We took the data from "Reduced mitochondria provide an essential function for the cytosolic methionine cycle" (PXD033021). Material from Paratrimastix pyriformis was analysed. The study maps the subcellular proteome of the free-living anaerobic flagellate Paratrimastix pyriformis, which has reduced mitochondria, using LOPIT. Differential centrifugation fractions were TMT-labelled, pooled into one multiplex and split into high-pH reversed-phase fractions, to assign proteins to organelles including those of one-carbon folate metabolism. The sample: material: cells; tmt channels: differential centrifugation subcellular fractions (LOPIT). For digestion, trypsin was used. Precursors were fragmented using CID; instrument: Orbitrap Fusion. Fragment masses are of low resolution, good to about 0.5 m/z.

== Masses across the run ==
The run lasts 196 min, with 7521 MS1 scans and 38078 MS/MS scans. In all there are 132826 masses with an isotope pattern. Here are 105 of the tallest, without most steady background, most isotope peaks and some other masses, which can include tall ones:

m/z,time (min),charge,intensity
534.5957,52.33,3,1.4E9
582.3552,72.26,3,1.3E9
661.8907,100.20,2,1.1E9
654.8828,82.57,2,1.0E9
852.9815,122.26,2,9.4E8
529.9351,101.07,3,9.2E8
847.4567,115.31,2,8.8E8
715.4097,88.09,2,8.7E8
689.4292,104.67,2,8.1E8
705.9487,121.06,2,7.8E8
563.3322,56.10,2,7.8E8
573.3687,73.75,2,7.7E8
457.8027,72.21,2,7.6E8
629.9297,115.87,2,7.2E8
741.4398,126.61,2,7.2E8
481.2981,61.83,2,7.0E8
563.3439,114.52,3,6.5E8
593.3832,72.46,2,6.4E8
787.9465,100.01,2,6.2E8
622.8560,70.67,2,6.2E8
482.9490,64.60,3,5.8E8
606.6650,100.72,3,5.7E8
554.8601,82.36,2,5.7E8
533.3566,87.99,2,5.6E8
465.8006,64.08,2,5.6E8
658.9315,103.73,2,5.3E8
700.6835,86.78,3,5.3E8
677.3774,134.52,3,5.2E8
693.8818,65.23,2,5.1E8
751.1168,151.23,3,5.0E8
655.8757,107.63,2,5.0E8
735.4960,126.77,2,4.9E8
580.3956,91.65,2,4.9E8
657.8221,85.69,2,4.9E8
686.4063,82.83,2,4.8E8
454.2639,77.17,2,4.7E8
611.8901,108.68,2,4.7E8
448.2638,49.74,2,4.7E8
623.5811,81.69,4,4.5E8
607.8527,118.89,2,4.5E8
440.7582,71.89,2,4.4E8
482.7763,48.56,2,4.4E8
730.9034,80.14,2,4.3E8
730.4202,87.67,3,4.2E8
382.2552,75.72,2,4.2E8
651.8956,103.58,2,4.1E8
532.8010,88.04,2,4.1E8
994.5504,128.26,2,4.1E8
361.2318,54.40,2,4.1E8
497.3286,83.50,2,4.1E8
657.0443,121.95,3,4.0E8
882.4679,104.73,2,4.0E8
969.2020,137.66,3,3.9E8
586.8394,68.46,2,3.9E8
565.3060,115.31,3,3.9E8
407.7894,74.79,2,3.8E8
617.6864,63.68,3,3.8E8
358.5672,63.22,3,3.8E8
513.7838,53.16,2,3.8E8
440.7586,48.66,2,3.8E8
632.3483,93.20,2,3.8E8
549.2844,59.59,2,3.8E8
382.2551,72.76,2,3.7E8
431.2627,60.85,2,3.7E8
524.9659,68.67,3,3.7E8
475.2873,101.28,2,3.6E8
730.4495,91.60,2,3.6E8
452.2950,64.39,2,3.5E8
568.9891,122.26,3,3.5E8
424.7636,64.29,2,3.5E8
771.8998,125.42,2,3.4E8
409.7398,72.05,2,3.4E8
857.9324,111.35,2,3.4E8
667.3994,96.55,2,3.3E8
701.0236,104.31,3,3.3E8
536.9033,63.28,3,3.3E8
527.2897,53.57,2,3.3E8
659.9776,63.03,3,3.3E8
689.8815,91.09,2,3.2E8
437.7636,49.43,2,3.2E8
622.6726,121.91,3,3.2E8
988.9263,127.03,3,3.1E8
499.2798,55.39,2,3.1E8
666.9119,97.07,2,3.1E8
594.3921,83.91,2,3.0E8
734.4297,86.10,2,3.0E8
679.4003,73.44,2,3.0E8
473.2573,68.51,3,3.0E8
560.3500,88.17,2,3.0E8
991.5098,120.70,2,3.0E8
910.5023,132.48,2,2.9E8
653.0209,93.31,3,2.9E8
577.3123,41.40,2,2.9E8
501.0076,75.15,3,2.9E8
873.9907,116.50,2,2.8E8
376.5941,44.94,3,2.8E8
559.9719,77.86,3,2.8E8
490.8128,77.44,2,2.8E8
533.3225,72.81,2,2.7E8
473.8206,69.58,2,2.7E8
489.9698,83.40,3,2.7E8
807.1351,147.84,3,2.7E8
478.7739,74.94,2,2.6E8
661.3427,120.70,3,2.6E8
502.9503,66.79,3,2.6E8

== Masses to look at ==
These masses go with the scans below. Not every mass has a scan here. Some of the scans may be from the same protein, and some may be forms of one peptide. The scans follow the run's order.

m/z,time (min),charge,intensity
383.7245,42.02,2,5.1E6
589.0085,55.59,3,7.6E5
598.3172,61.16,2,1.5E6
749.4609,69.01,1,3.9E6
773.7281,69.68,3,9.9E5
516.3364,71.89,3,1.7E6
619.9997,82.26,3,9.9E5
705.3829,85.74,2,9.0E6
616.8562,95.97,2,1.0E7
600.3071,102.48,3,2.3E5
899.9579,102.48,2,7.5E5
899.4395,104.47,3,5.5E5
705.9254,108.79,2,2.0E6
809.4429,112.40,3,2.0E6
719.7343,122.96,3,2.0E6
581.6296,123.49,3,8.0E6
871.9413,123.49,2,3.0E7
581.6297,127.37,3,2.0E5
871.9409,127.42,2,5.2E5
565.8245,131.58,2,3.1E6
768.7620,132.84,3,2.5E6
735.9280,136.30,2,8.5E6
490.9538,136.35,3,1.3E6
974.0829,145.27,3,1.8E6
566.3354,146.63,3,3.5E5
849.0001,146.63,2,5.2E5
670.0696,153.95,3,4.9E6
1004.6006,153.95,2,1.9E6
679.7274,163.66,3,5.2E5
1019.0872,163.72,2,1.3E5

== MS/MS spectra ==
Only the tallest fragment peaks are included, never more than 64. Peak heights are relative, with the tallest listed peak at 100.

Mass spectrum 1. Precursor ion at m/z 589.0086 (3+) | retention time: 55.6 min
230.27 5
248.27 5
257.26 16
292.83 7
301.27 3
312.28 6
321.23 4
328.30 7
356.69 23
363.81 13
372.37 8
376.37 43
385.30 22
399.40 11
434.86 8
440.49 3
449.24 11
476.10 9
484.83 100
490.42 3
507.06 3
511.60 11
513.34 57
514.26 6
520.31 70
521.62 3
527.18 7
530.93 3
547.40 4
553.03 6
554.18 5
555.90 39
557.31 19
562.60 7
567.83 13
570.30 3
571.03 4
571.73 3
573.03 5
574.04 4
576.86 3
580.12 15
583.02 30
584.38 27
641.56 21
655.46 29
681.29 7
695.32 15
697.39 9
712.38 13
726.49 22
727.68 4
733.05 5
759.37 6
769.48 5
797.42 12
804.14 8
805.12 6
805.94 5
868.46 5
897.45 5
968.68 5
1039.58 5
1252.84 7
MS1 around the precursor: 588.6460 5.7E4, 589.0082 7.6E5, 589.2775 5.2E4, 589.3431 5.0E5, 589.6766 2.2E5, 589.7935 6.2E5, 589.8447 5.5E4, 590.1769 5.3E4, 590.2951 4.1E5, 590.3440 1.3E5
Peak annotations:
  257.26 y2^2
  292.83 y3^2
  301.27 b1
  328.30 y4^2
  356.69 b6^2
  363.81 y5^2
  372.37 b2
  376.37 y1
  385.30 b7^2
  399.40 y6^2 or y11^3
  434.86 y7^2
  449.24 b8^2
  484.83 b9^2
  511.60 b10-18^2
  513.34 y2
  514.26 y2 isotope
  520.31 b10^2
  555.90 b11^2
  570.30 b4
  583.02 parent-18^3
  584.38 y3
  655.46 y4
  695.32 b14^2
  697.39 y13^2
  712.38 b6
  726.49 y5
  727.68 y5 isotope
  733.05 y14^2
  769.48 b7
  797.42 y6
  868.46 y7
  897.45 b8
  968.68 b9
  1039.58 b10
  1252.84 b13
Candidate sequences:
  [+229.1629]-AAPTAAGQAAAAAHK[+229.1629], probability 99%
Protein: Hydroxylamine reductase (PAPYR_368, A0ABQ8UW65)

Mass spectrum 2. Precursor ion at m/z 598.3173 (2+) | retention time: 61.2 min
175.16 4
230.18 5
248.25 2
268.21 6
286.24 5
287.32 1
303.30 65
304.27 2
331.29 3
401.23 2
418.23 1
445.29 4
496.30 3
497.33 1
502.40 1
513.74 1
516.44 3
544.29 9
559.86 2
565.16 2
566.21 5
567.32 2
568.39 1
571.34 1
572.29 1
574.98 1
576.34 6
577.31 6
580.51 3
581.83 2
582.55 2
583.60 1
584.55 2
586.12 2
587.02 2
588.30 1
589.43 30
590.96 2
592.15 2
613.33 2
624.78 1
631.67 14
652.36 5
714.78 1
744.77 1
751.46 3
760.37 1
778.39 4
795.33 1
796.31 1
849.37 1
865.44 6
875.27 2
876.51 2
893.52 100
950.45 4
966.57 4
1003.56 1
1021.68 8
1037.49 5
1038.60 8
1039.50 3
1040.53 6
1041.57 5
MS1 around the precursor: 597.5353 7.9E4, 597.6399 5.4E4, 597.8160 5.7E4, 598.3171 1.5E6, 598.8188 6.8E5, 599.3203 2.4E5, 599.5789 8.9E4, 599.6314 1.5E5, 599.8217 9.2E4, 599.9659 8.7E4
Peak annotations:
  175.16 y1
  286.24 y3-17
  303.30 y3 or a1
  331.29 b1
  445.29 b2
  516.44 a3
  544.29 b3
  589.43 parent-18^2
  613.33 b4-18
  631.67 b4
  652.36 y6
  751.46 y7
  778.39 b5
  893.52 b6
  950.45 b7
  1021.68 b8
Candidate sequences:
  [+229.1629]-TNVSFDGAR, probability 99%
Protein: Hydroxylamine reductase (PAPYR_368, A0ABQ8UW65)

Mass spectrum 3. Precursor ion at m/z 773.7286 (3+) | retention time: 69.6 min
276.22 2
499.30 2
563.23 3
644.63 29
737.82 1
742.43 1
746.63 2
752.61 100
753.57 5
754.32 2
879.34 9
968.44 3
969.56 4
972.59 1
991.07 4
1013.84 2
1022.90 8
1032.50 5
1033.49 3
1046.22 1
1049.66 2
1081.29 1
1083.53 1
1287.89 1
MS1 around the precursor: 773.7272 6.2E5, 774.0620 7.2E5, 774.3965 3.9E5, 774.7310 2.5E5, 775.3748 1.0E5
Peak annotations:
  276.22 y2
  563.23 b3
  644.63 y9^2
  879.34 y13^2
  1022.90 b14^2
  1032.50 b7
  1033.49 b7 isotope
  1287.89 y9
Candidate sequences:
  [+229.1629]-M[+15.9949]GEPGWEPPK[+229.1629]ETTETR, probability 60%
Protein: Syntaxin 8 (PAPYR_7287, A0ABQ8UJ22), if the peptide is right

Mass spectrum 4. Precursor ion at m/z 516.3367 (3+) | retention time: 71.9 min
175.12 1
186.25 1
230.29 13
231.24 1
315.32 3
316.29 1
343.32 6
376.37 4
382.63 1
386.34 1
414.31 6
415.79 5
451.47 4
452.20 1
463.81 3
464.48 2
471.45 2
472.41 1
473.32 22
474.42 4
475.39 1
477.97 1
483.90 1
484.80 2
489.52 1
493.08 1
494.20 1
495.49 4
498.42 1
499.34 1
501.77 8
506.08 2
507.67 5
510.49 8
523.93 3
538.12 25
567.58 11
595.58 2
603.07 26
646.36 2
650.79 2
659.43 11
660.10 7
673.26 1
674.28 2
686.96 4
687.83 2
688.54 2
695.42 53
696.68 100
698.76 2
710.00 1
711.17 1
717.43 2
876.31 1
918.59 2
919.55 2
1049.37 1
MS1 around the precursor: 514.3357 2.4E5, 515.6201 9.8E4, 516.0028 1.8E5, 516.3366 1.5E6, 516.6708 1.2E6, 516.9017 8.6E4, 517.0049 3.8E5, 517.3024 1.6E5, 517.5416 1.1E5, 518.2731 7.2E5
Peak annotations:
  343.32 b1
  376.37 y1
  414.31 b2
  415.79 y3^2
  451.47 y4^2
  473.32 y2
  474.42 y2 isotope
  510.49 parent-18^3
  538.12 b6^2
  567.58 y6^2
  603.07 y7^2
  646.36 b4
  717.43 b5
Candidate sequences:
  [+229.1629]-LATMAK[+229.1629]PK[+229.1629], probability 99%
Protein: a variant or close relative of Hydroxylamine reductase (PAPYR_368, A0ABQ8UW65)

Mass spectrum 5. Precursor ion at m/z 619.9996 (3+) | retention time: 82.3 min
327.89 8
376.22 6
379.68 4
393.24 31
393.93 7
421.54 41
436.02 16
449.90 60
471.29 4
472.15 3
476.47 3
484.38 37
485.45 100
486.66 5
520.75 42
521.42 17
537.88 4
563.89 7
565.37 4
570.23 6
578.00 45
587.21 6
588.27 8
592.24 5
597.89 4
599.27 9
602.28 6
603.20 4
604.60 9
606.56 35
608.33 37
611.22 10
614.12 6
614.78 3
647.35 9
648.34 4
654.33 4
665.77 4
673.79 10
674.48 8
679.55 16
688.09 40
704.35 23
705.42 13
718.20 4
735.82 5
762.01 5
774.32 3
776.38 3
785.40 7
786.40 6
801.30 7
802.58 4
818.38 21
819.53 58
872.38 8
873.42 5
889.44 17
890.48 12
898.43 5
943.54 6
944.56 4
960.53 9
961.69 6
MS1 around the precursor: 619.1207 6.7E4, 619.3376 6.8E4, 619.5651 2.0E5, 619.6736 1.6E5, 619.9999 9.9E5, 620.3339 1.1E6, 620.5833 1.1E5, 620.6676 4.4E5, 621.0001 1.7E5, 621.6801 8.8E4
Peak annotations:
  327.89 b4^2
  393.24 b5^2
  449.90 b6^2
  484.38 y4
  485.45 b7^2
  520.75 b8^2
  578.00 b9^2
  606.56 b10^2
  647.35 y5
  648.34 y5 isotope
  654.33 b4
  688.09 b11^2
  704.35 y6
  705.42 y6 isotope
  785.40 b5
  818.38 y7
  872.38 y8-17
  873.42 y8-17 isotope
  889.44 y8
  890.48 y8 isotope
  898.43 b6
  960.53 y9
  961.69 y9 isotope
Candidate sequences:
  [+229.1629]-THGEMLAANGYPVLR, probability 99%
Protein: Hydroxylamine reductase (PAPYR_368, A0ABQ8UW65)

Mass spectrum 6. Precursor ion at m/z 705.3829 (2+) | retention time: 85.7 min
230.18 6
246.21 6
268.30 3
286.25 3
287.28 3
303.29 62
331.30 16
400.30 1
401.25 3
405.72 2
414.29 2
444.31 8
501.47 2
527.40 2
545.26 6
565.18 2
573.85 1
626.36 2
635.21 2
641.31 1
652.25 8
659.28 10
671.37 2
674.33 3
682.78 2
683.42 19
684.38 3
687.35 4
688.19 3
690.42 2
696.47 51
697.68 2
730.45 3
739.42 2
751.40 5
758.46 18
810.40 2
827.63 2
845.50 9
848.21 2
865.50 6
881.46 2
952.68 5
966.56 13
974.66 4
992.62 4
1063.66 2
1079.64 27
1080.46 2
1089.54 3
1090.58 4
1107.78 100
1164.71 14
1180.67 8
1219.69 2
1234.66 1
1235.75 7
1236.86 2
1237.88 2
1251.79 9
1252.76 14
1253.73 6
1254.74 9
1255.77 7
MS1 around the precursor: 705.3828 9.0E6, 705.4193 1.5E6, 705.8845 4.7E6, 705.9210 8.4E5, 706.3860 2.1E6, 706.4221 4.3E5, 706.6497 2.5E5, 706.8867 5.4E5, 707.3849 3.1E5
Compared with scan 2, the neutral mass is about 214.13 Da heavier. The peaks in common include that scan's b1, y6 and y7. Shifted by that mass: scan 2's b2 to 659.28 (b4 here), b3 to 758.46 (b5 here), b4 to 845.50 (b6 here), b5 to 992.62 (b7 here), b6 to 1107.78 (b8 here).
Peak annotations:
  246.21 y2
  286.25 y3-17
  303.29 y3 or a1
  331.30 b1
  401.25 y4-17
  444.31 b2
  527.40 b3-18
  652.25 y6
  659.28 b4
  696.47 parent-18^2
  751.40 y7
  758.46 b5
  827.63 b6-18
  845.50 b6
  865.50 y8
  966.56 y9
  974.66 b7-18
  992.62 b7
  1079.64 y10
  1080.46 y10 isotope
  1090.58 b8-17
  1107.78 b8
  1164.71 b9
  1235.75 b10
  1236.86 b10 isotope
Candidate sequences:
  [+229.1629]-TLTNVSFDGAR, probability 99%
Protein: Hydroxylamine reductase (PAPYR_368, A0ABQ8UW65)

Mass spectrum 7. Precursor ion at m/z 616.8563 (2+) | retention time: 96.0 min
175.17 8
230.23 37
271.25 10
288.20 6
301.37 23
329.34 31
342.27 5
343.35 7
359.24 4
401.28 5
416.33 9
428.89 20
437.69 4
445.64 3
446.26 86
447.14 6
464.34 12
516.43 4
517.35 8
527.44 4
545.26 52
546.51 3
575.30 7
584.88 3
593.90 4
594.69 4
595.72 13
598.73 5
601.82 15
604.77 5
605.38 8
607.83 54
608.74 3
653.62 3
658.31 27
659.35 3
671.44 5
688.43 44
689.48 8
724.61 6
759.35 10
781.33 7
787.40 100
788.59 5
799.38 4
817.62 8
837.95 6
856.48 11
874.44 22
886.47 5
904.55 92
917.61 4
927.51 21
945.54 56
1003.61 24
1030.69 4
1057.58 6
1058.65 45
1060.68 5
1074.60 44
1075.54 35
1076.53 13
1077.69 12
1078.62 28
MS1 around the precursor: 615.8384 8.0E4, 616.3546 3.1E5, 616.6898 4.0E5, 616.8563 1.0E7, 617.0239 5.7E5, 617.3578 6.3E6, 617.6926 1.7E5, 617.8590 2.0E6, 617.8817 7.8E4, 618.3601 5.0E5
Peak annotations:
  175.17 y1
  271.25 y2-17
  288.20 y2
  301.37 a1
  329.34 b1
  342.27 y3-17
  359.24 y3
  416.33 b2
  446.26 y4
  447.14 y4 isotope
  517.35 a3
  527.44 b3-18
  545.26 b3
  575.30 y5
  607.83 parent-18^2
  658.31 b4
  659.35 b4 isotope
  671.44 y6-17
  688.43 y6
  689.48 y6 isotope
  787.40 b5
  788.59 b5 isotope
  799.38 y7-18
  856.48 b6-18
  874.44 b6
  886.47 y8-18
  904.55 y8
  917.61 a7
  927.51 b7-18
  945.54 b7
  1030.69 a8
  1058.65 b8
Candidate sequences:
  [+229.1629]-VSELESALR, probability 99%
Protein: Syntaxin 8 (PAPYR_7287, A0ABQ8UJ22)

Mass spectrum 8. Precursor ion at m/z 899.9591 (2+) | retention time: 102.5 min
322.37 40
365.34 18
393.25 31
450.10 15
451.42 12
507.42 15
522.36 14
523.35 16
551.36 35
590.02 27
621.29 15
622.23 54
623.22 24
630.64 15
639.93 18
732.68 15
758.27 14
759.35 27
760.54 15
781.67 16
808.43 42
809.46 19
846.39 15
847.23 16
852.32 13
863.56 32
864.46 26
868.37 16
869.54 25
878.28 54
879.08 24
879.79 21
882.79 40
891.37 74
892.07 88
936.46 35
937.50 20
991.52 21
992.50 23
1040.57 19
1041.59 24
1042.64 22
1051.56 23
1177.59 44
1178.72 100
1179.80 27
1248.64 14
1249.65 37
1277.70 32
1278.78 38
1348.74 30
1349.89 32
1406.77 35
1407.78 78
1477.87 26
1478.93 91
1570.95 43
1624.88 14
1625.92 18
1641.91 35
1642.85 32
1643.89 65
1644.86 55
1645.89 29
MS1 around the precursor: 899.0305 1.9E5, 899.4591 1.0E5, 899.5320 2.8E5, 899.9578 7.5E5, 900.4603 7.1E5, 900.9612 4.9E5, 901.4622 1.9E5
Peak annotations:
  322.37 y2
  365.34 a1
  393.25 b1
  450.10 b2
  451.42 y3
  522.36 y4
  523.35 a3
  551.36 b3
  621.29 y5
  622.23 b4
  623.22 b4 isotope
  808.43 b5
  809.46 b5 isotope
  846.39 y7-17
  863.56 y7
  891.37 parent-18^2
  936.46 b6
  937.50 b6 isotope
  991.52 y8
  1177.59 y9
  1178.72 b8
  1179.80 b8 isotope
  1248.64 y10
  1277.70 b9
  1348.74 b10
  1349.89 y11
  1406.77 y12
  1477.87 b11
  1624.88 b12
Candidate sequences:
  [+229.1629]-YGTAWQNQVAEFR, probability 99%
Protein: Hydroxylamine reductase (PAPYR_368, A0ABQ8UW65)

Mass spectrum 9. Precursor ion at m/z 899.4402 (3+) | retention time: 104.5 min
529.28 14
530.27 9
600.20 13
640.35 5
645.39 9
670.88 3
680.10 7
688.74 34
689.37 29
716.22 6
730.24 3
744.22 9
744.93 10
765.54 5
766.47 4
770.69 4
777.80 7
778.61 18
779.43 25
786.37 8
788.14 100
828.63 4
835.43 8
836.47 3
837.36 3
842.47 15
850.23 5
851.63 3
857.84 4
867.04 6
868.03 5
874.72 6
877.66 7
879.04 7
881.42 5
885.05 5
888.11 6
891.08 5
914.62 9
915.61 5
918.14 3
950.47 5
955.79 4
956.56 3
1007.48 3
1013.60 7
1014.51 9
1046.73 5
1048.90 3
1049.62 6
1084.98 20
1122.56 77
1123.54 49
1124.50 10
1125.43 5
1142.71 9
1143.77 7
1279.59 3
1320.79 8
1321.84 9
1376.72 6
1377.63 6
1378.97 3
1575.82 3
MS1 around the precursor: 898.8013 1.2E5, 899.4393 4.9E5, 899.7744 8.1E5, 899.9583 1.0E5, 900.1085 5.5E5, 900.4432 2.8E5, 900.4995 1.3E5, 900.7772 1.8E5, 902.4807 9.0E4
Peak annotations:
  529.28 y4
  600.20 y5
  645.39 b4
  688.74 y11^2
  786.37 y6
  788.14 y13^2
  842.47 b14^2
  914.62 y7
  915.61 y7 isotope
  950.47 b7
  1007.48 b8
  1013.60 y8
  1084.98 b18^2
  1122.56 b9
  1123.54 b9 isotope
  1142.71 y9
  1143.77 y9 isotope
  1279.59 y10
  1320.79 b11
  1376.72 y11
  1377.63 y11 isotope
Candidate sequences:
  [+229.1629]-EANTAAYGDPTPHEVQWAPWAR, probability 99%
Protein: Hydroxylamine reductase (PAPYR_368, A0ABQ8UW65)

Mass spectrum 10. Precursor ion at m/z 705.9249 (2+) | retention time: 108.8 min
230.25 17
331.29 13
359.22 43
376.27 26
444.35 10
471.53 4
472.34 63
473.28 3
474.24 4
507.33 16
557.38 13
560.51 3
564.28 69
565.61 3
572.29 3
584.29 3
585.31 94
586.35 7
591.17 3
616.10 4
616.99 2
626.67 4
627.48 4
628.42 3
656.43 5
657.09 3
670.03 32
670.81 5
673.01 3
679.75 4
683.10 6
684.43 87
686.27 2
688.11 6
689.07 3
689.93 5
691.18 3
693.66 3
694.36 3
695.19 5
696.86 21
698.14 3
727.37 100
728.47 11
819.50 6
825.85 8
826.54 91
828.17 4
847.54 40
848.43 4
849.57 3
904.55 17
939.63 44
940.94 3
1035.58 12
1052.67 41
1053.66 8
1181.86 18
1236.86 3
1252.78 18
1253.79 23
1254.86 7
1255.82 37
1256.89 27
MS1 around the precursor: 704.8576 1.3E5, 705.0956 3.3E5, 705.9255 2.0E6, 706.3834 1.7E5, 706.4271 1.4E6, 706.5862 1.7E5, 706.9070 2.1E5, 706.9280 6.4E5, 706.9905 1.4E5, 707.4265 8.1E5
Peak annotations:
  331.29 a1
  359.22 b1
  376.27 y1
  444.35 a2
  472.34 b2
  473.28 b2 isotope
  507.33 y2
  557.38 a3
  564.28 y3
  585.31 b3
  586.35 b3 isotope
  656.43 a4
  684.43 b4
  696.86 parent-18^2
  727.37 y4
  728.47 y4 isotope
  819.50 a5
  826.54 y5
  847.54 b5
  848.43 b5 isotope
  904.55 b6
  939.63 y6
  1035.58 b7
  1052.67 y7
  1053.66 y7 isotope
Candidate sequences:
  [+229.1629]-ELIVYGMK[+229.1629], probability 99%
Protein: Hydroxylamine reductase (PAPYR_368, A0ABQ8UW65)

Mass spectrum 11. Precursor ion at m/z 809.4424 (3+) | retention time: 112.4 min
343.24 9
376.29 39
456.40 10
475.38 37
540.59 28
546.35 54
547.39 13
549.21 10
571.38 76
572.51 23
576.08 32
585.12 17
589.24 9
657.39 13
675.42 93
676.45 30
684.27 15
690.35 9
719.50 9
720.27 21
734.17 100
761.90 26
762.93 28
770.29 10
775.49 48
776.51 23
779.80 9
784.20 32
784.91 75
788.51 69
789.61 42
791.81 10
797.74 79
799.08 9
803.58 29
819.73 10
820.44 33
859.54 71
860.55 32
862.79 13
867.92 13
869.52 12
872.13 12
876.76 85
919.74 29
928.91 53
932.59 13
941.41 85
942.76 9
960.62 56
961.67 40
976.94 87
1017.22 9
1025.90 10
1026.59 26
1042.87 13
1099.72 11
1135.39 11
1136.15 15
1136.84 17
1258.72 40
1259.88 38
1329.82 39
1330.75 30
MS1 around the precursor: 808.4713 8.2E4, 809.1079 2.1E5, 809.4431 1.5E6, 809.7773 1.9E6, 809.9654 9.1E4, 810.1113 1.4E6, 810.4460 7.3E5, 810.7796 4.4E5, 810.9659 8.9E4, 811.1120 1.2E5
Peak annotations:
  343.24 b1
  376.29 y1
  456.40 b2
  475.38 y2
  546.35 y3
  547.39 y3 isotope
  571.38 b3
  572.51 b3 isotope
  585.12 y9^2
  657.39 y4-18
  675.42 y4
  676.45 y4 isotope
  734.17 b11^2
  779.80 y12^2
  784.20 b12^2
  788.51 y5
  789.61 y5 isotope
  803.58 parent-18^3
  859.54 y6
  860.55 y6 isotope
  867.92 b14-17^2 or b14-18^2
  869.52 b6
  872.13 y14^2
  876.76 b14^2
  928.91 y15^2
  941.41 b15^2
  960.62 y7
  961.67 y7 isotope
  1017.22 b17-18^2
  1025.90 b17^2
  1042.87 y17^2
  1258.72 b9
  1259.88 b9 isotope
  1329.82 b10
  1330.75 b10 isotope
Candidate sequences:
  [+229.1629]-LLDLGQC[+57.0215]NDAHTAIEAVK[+229.1629], probability 99%
Protein: Hydroxylamine reductase (PAPYR_368, A0ABQ8UW65)

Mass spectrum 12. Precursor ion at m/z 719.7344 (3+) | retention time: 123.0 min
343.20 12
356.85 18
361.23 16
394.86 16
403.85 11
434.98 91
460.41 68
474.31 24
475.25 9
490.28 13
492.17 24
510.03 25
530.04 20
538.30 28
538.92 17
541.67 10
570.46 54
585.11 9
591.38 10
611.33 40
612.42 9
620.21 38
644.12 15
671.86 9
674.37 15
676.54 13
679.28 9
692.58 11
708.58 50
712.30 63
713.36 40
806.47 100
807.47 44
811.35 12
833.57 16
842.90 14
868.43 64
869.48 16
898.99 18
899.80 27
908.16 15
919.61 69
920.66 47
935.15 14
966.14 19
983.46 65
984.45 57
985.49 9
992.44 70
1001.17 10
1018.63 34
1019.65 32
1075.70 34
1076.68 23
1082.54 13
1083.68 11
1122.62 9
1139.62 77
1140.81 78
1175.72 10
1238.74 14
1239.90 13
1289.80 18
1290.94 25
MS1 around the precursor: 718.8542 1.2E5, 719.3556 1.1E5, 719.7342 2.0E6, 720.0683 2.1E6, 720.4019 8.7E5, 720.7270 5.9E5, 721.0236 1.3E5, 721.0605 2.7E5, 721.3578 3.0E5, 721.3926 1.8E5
Peak annotations:
  343.20 b1 or y3-18
  356.85 y6^2
  361.23 y3
  434.98 y8^2
  474.31 y4
  475.25 y4 isotope
  490.28 b2
  492.17 y9^2
  541.67 y10^2
  570.46 y11^2
  591.38 b3
  611.33 y5
  612.42 y5 isotope
  620.21 y12^2
  674.37 b4-18 or b11^2
  676.54 y13^2
  712.30 y6
  806.47 b5
  807.47 b5 isotope
  811.35 y7
  833.57 b14-18^2
  868.43 y8
  869.48 y8 isotope
  898.99 b15^2 or y17-18^2
  908.16 y17^2
  919.61 b6
  920.66 b6 isotope
  983.46 y9
  992.44 b17^2
  1018.63 b7
  1075.70 b8
  1076.68 b8 isotope
  1082.54 y10
  1083.68 y10 isotope
  1139.62 y11
  1238.74 y12
  1239.90 y12 isotope
  1289.80 b10
Candidate sequences:
  [+229.1629]-IFTTNLVGVDGVTHIADR, probability 99%
Protein: a variant or close relative of Hydroxylamine reductase (PAPYR_368, A0ABQ8UW65)

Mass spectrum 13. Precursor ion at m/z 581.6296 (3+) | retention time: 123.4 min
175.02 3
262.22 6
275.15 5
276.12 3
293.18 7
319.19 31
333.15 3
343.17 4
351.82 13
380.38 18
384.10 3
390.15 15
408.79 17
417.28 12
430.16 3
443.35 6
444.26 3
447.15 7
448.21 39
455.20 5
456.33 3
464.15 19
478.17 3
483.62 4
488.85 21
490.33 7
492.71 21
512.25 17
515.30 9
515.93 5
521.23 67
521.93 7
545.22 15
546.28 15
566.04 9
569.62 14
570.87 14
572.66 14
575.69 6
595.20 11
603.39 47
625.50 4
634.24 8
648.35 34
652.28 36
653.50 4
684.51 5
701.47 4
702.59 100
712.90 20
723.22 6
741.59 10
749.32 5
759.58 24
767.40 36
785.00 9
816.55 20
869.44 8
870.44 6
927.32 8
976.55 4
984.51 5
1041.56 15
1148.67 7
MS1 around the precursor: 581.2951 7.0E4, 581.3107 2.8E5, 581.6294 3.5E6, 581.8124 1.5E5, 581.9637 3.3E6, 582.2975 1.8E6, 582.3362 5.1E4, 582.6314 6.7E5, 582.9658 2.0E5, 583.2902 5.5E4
Peak annotations:
  175.02 y1
  262.22 y2
  319.19 y3
  343.17 b1
  351.82 b4^2
  380.38 b5^2
  384.10 y7^2
  408.79 b6^2
  430.16 y4-18
  448.21 y4
  455.20 y8-18^2
  464.15 y8^2
  488.85 b7^2
  490.33 b2
  492.71 y9^2
  512.25 y10-18^2
  521.23 y10^2
  566.04 b9-18^2
  595.20 y5
  603.39 b3
  634.24 y6-18
  648.35 b10^2
  652.28 y6
  684.51 b4-18
  702.59 b4
  712.90 b11^2
  741.59 b12^2 or b5-18
  749.32 y7-18
  759.58 b5
  767.40 y7
  785.00 b13^2
  816.55 b6
  927.32 y8
  976.55 b7
  984.51 y9
  1041.56 y10
  1148.67 b9
Candidate sequences:
  [+229.1629]-IFLVGGC[+57.0215]DGFEGSR, probability 99%
Protein: Hydroxylamine reductase (PAPYR_368, A0ABQ8UW65)

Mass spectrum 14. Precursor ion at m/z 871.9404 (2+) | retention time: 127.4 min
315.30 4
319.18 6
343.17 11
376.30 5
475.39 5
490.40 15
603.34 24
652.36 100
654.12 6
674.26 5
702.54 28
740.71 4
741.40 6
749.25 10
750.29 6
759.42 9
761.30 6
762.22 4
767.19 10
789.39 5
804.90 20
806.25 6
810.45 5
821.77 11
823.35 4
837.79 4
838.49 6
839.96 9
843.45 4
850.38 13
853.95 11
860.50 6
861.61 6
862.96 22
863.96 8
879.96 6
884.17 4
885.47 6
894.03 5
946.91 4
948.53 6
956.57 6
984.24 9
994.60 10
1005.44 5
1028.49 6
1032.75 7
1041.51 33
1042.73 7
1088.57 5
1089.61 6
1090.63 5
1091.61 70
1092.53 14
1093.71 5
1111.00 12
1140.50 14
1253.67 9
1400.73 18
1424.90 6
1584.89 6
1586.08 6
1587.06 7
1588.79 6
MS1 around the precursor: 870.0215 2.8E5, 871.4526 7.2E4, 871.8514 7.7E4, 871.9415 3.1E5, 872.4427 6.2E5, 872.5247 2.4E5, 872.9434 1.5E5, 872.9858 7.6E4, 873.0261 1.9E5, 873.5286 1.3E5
The same neutral mass as scan 13, at another charge, but 4 min later. Shared peaks include scan 13's b3, b4, b5, y3, y6, y7, y9 and y10.
Peak annotations:
  315.30 a1
  319.18 y3
  343.17 b1
  490.40 b2
  603.34 b3
  652.36 y6
  702.54 b4
  741.40 b5-18
  749.25 y7-18
  759.42 b5
  767.19 y7
  862.96 parent-18^2
  948.53 a7
  984.24 y9
  1041.51 y10
  1091.61 b8
  1092.53 b8 isotope
  1140.50 y11
  1253.67 y12
  1400.73 y13
  1424.90 b11
Candidate sequences:
  [+229.1629]-IFLVGGC[+57.0215]DGFEGSR, probability 99%
Protein: Hydroxylamine reductase (PAPYR_368, A0ABQ8UW65)

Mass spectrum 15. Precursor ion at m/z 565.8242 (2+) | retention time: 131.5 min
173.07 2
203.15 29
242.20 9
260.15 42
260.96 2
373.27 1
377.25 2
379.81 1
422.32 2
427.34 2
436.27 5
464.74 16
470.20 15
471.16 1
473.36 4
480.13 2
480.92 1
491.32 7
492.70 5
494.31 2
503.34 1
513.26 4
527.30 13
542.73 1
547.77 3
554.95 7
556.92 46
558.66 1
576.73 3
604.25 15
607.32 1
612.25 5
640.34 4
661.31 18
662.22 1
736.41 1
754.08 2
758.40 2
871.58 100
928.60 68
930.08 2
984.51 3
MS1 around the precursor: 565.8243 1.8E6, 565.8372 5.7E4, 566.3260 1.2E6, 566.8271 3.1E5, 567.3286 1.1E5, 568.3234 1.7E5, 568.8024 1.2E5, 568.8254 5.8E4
Peak annotations:
  203.15 y2
  242.20 y3-18
  260.15 y3
  377.25 b1
  470.20 y5
  471.16 y5 isotope
  473.36 b2-18
  491.32 b2
  527.30 y6
  556.92 parent-18^2
  604.25 b3
  640.34 y7
  661.31 b4
  662.22 b4 isotope
  758.40 b5
  871.58 b6
  928.60 b7
Candidate sequences:
  [+229.1629]-FNIGPIGPS, probability 99%
Protein: Hydroxylamine reductase (PAPYR_368, A0ABQ8UW65)

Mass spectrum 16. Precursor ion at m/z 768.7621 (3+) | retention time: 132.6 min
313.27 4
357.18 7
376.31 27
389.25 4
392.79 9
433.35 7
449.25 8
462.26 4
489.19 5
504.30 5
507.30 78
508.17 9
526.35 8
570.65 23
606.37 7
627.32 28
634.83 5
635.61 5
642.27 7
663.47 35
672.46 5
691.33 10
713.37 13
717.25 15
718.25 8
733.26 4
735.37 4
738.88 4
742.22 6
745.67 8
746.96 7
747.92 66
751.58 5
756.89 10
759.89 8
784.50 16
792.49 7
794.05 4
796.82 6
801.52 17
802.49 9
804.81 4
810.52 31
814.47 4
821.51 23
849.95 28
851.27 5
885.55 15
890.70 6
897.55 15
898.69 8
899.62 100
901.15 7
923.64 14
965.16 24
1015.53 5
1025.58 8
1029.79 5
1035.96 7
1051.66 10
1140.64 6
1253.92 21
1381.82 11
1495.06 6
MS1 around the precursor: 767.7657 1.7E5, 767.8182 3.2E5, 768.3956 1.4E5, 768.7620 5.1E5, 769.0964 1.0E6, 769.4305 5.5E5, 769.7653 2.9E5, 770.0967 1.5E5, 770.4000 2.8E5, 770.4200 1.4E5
Peak annotations:
  376.31 y1
  392.79 b6^2
  462.26 y6^2
  507.30 y2
  508.17 y2 isotope
  570.65 b9^2
  606.37 y3
  627.32 b10^2
  663.47 y4
  691.33 b11^2
  713.37 b5
  747.92 b12^2
  784.50 b6
  792.49 y5-18
  810.52 y5
  821.51 b13^2
  849.95 b14^2
  890.70 b15-18^2
  897.55 b7
  898.69 b7 isotope
  899.62 b15^2
  923.64 y6
  965.16 b16^2
  1025.58 b8
  1051.66 y7
  1140.64 b9
  1381.82 b11
Candidate sequences:
  [+229.1629]-SPEVAALQDIQIM[+15.9949]GVMK[+229.1629], probability 99%
Protein: Hydroxylamine reductase (PAPYR_368, A0ABQ8UW65)

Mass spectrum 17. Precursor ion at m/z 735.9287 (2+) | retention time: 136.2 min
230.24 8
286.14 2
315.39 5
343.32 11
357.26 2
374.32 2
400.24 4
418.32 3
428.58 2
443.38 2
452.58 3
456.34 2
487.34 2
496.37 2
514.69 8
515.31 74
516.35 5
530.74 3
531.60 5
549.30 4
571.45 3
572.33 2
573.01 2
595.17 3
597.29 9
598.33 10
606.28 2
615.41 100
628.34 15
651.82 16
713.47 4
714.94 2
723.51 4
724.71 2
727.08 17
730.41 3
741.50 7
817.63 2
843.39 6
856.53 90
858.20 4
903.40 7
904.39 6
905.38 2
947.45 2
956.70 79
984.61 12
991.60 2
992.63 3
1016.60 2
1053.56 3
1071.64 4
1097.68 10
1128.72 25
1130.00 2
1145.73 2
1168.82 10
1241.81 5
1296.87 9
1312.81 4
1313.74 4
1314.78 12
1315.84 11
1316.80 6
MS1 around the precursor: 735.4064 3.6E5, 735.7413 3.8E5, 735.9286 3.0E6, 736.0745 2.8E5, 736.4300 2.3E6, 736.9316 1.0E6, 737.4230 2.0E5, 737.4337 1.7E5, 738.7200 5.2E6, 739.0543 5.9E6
Peak annotations:
  286.14 y2-17
  315.39 a1
  343.32 b1
  357.26 y3-17
  374.32 y3
  400.24 b2
  515.31 b3
  516.35 b3 isotope
  598.33 y5-17
  615.41 y5
  628.34 b4
  723.51 b5-18
  727.08 parent-18^2
  730.41 y6
  741.50 b5
  856.53 b6
  956.70 y8
  984.61 b7
  1053.56 y9-18
  1071.64 y9
  1097.68 b8
  1128.72 y10
  1168.82 b9
  1296.87 b10
Candidate sequences:
  [+229.1629]-IGDLIDQLAQR, probability 99%
Protein: Hydroxylamine reductase (PAPYR_368, A0ABQ8UW65)

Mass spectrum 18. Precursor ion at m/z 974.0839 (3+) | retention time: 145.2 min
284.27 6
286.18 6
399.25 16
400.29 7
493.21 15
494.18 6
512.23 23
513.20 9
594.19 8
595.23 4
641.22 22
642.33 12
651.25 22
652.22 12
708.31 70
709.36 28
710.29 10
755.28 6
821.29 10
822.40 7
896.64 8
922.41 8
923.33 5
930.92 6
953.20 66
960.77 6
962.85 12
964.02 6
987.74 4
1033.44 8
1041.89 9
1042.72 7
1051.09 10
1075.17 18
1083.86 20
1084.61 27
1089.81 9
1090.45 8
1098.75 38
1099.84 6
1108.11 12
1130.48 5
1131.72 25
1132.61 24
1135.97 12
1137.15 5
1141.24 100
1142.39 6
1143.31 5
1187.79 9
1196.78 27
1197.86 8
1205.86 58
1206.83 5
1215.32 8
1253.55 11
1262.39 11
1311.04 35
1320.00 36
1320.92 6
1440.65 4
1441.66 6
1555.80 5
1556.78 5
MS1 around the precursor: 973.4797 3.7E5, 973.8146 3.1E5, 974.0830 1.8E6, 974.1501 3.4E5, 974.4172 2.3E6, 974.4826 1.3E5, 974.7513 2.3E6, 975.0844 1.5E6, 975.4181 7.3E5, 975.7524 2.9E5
Peak annotations:
  284.27 b3
  399.25 b4
  493.21 y4
  512.23 b5
  513.20 b5 isotope
  594.19 y5
  641.22 b6
  642.33 b6 isotope
  651.25 y6
  708.31 y7
  709.36 y7 isotope
  755.28 b7
  821.29 y8
  922.41 y9
  923.33 y9 isotope
  1033.44 y10-17
  1041.89 b17-18^2 or b17-17^2
  1083.86 y18^2
  1130.48 b10
  1135.97 b19^2
  1205.86 b21-18^2
Candidate sequences:
  [+42.0106]-AAVDIENPMFC[+57.0215]YQC[+57.0215]EQTIGGTGC[+57.0215]TR, probability 99%
Protein: a variant or close relative of Hydroxylamine reductase (PAPYR_368, A0ABQ8UW65)

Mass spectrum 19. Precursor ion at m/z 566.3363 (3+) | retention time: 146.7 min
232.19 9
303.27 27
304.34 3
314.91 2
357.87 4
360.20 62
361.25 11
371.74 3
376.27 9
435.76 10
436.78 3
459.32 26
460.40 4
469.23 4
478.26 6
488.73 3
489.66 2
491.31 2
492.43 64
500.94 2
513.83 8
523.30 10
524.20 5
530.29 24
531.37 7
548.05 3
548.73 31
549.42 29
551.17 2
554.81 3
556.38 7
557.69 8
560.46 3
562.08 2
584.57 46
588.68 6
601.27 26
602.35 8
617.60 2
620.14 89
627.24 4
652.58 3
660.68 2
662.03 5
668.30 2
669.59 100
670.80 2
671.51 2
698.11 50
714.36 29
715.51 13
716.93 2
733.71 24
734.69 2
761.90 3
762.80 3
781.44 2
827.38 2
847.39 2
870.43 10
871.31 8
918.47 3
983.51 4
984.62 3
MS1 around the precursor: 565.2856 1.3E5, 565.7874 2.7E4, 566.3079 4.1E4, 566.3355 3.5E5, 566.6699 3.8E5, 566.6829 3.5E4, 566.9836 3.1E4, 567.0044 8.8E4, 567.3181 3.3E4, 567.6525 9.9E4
Peak annotations:
  232.19 y2
  303.27 y3
  357.87 y8^2
  360.20 y4
  361.25 y4 isotope
  435.76 b7^2
  459.32 y5
  460.40 y5 isotope
  478.26 y10^2
  492.43 b8^2
  530.29 y6
  531.37 y6 isotope
  548.73 b9^2
  556.38 b4
  584.57 b10^2
  601.27 y7
  602.35 y7 isotope
  620.14 b11^2
  669.59 b12^2
  698.11 b13^2
  714.36 y8
  715.51 y8 isotope
  733.71 b14^2
  761.90 b15^2
  827.38 y9
  870.43 b7
  983.51 b8
Candidate sequences:
  [+229.1629]-VAGVADQILAAVGAGR, probability 99%
Protein: a variant or close relative of Hydroxylamine reductase (PAPYR_368, A0ABQ8UW65)

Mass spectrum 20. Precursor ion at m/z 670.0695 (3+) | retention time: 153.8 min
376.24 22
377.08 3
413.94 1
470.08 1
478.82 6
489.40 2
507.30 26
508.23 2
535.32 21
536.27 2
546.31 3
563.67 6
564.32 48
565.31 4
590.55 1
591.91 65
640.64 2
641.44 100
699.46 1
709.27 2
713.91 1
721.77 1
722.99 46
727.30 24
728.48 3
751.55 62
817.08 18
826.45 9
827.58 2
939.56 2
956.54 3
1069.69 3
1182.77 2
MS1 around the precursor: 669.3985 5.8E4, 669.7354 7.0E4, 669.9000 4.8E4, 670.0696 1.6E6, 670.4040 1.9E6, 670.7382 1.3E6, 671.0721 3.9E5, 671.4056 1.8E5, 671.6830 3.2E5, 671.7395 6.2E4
Against scan 10, this peptide measures about 597.35 Da heavier. The peaks in common include that scan's y1, y2, y3, y4 and y5. Moved by the same mass: scan 10's b1 to 956.54 (b7 here), b2 to 1069.69 (b8 here), b3 to 1182.77 (b9 here).
Peak annotations:
  376.24 y1
  377.08 y1 isotope
  478.82 b7^2
  507.30 y2
  508.23 y2 isotope
  535.32 b8^2
  546.31 y3-18
  564.32 y3
  565.31 y3 isotope
  641.44 b10^2
  699.46 b5
  722.99 b11^2
  727.30 y4
  728.48 y4 isotope
  751.55 b12^2
  817.08 b13^2
  826.45 y5
  956.54 b7
  1069.69 b8
  1182.77 b9
Candidate sequences:
  [+229.1629]-TVVGLQELIVYGMK[+229.1629], probability 99%
Protein: Hydroxylamine reductase (PAPYR_368, A0ABQ8UW65)

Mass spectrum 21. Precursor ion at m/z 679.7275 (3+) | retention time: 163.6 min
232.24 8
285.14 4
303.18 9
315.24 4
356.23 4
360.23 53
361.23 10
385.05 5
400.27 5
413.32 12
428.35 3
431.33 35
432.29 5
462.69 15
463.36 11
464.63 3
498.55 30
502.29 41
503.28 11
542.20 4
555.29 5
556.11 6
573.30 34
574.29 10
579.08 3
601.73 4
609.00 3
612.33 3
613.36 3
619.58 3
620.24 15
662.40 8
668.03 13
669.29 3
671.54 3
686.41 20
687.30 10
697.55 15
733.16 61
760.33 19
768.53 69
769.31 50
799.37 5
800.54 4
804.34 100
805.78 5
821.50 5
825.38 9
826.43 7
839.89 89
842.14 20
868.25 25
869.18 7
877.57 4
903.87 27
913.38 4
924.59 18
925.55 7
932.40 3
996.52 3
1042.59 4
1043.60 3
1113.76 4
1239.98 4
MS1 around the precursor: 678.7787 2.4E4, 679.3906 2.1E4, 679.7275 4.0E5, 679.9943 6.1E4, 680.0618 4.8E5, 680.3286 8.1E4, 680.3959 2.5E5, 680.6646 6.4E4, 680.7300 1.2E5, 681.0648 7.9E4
Peak annotations:
  232.24 y2
  285.14 y3-18
  303.18 y3
  360.23 y4
  361.23 y4 isotope
  400.27 b2
  413.32 y5-18 or b7^2
  431.33 y5
  432.29 y5 isotope
  498.55 b9^2
  502.29 y6
  503.28 y6 isotope
  555.29 y7-18
  573.30 y7
  574.29 y7 isotope
  620.24 b11^2
  686.41 y8
  687.30 y8 isotope
  697.55 b5
  733.16 b13^2
  768.53 b6 or b14^2
  799.37 y9
  804.34 b15^2
  825.38 b7
  839.89 b16^2
  868.25 b17^2
  903.87 b18^2
  924.59 b8
  925.55 b8 isotope
  1042.59 y11
  1043.60 y11 isotope
  1113.76 y12
Candidate sequences:
  [+229.1629]-GLPTVAGVADQILAAAGAGR, probability 99%
Protein: Hydroxylamine reductase (PAPYR_368, A0ABQ8UW65)

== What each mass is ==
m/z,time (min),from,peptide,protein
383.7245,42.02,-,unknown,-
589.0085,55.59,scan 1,[+229.1629]-AAPTAAGQAAAAAHK[+229.1629],Hydroxylamine reductase (A0ABQ8UW65)
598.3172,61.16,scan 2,[+229.1629]-TNVSFDGAR,Hydroxylamine reductase (A0ABQ8UW65)
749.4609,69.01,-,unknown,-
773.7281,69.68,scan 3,[+229.1629]-M[+15.9949]GEPGWEPPK[+229.1629]ETTETR (uncertain),"Syntaxin 8 (A0ABQ8UJ22), if the peptide is right"
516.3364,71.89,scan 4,[+229.1629]-LATMAK[+229.1629]PK[+229.1629],a variant or close relative of Hydroxylamine reductase (A0ABQ8UW65)
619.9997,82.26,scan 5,[+229.1629]-THGEMLAANGYPVLR,Hydroxylamine reductase (A0ABQ8UW65)
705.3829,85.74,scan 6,[+229.1629]-TLTNVSFDGAR,Hydroxylamine reductase (A0ABQ8UW65)
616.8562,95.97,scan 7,[+229.1629]-VSELESALR,Syntaxin 8 (A0ABQ8UJ22)
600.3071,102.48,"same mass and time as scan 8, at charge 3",[+229.1629]-YGTAWQNQVAEFR,Hydroxylamine reductase (A0ABQ8UW65)
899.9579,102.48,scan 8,[+229.1629]-YGTAWQNQVAEFR,Hydroxylamine reductase (A0ABQ8UW65)
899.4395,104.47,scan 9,[+229.1629]-EANTAAYGDPTPHEVQWAPWAR,Hydroxylamine reductase (A0ABQ8UW65)
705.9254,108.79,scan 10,[+229.1629]-ELIVYGMK[+229.1629],Hydroxylamine reductase (A0ABQ8UW65)
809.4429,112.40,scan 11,[+229.1629]-LLDLGQC[+57.0215]NDAHTAIEAVK[+229.1629],Hydroxylamine reductase (A0ABQ8UW65)
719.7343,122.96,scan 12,[+229.1629]-IFTTNLVGVDGVTHIADR,a variant or close relative of Hydroxylamine reductase (A0ABQ8UW65)
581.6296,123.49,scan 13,[+229.1629]-IFLVGGC[+57.0215]DGFEGSR,Hydroxylamine reductase (A0ABQ8UW65)
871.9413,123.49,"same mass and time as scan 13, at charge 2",[+229.1629]-IFLVGGC[+57.0215]DGFEGSR,Hydroxylamine reductase (A0ABQ8UW65)
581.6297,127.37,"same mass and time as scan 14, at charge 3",[+229.1629]-IFLVGGC[+57.0215]DGFEGSR,Hydroxylamine reductase (A0ABQ8UW65)
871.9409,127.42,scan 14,[+229.1629]-IFLVGGC[+57.0215]DGFEGSR,Hydroxylamine reductase (A0ABQ8UW65)
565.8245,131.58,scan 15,[+229.1629]-FNIGPIGPS,Hydroxylamine reductase (A0ABQ8UW65)
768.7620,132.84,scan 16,[+229.1629]-SPEVAALQDIQIM[+15.9949]GVMK[+229.1629],Hydroxylamine reductase (A0ABQ8UW65)
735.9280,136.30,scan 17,[+229.1629]-IGDLIDQLAQR,Hydroxylamine reductase (A0ABQ8UW65)
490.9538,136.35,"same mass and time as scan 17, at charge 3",[+229.1629]-IGDLIDQLAQR,Hydroxylamine reductase (A0ABQ8UW65)
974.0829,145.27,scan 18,[+42.0106]-AAVDIENPMFC[+57.0215]YQC[+57.0215]EQTIGGTGC[+57.0215]TR,a variant or close relative of Hydroxylamine reductase (A0ABQ8UW65)
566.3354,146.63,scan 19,[+229.1629]-VAGVADQILAAVGAGR,a variant or close relative of Hydroxylamine reductase (A0ABQ8UW65)
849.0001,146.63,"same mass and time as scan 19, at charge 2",[+229.1629]-VAGVADQILAAVGAGR,a variant or close relative of Hydroxylamine reductase (A0ABQ8UW65)
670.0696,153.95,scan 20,[+229.1629]-TVVGLQELIVYGMK[+229.1629],Hydroxylamine reductase (A0ABQ8UW65)
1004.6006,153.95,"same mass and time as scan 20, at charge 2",[+229.1629]-TVVGLQELIVYGMK[+229.1629],Hydroxylamine reductase (A0ABQ8UW65)
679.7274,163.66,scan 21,[+229.1629]-GLPTVAGVADQILAAAGAGR,Hydroxylamine reductase (A0ABQ8UW65)
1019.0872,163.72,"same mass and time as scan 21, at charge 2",[+229.1629]-GLPTVAGVADQILAAAGAGR,Hydroxylamine reductase (A0ABQ8UW65)

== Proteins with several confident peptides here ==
- Scans 1, 2, 4, 5, 6, 8, 9, 10, 11, 12, 13, 14, 15, 16, 17, 18, 19, 20 and 21: 18 peptides of Hydroxylamine reductase (PAPYR_368, A0ABQ8UW65) or of its close relatives.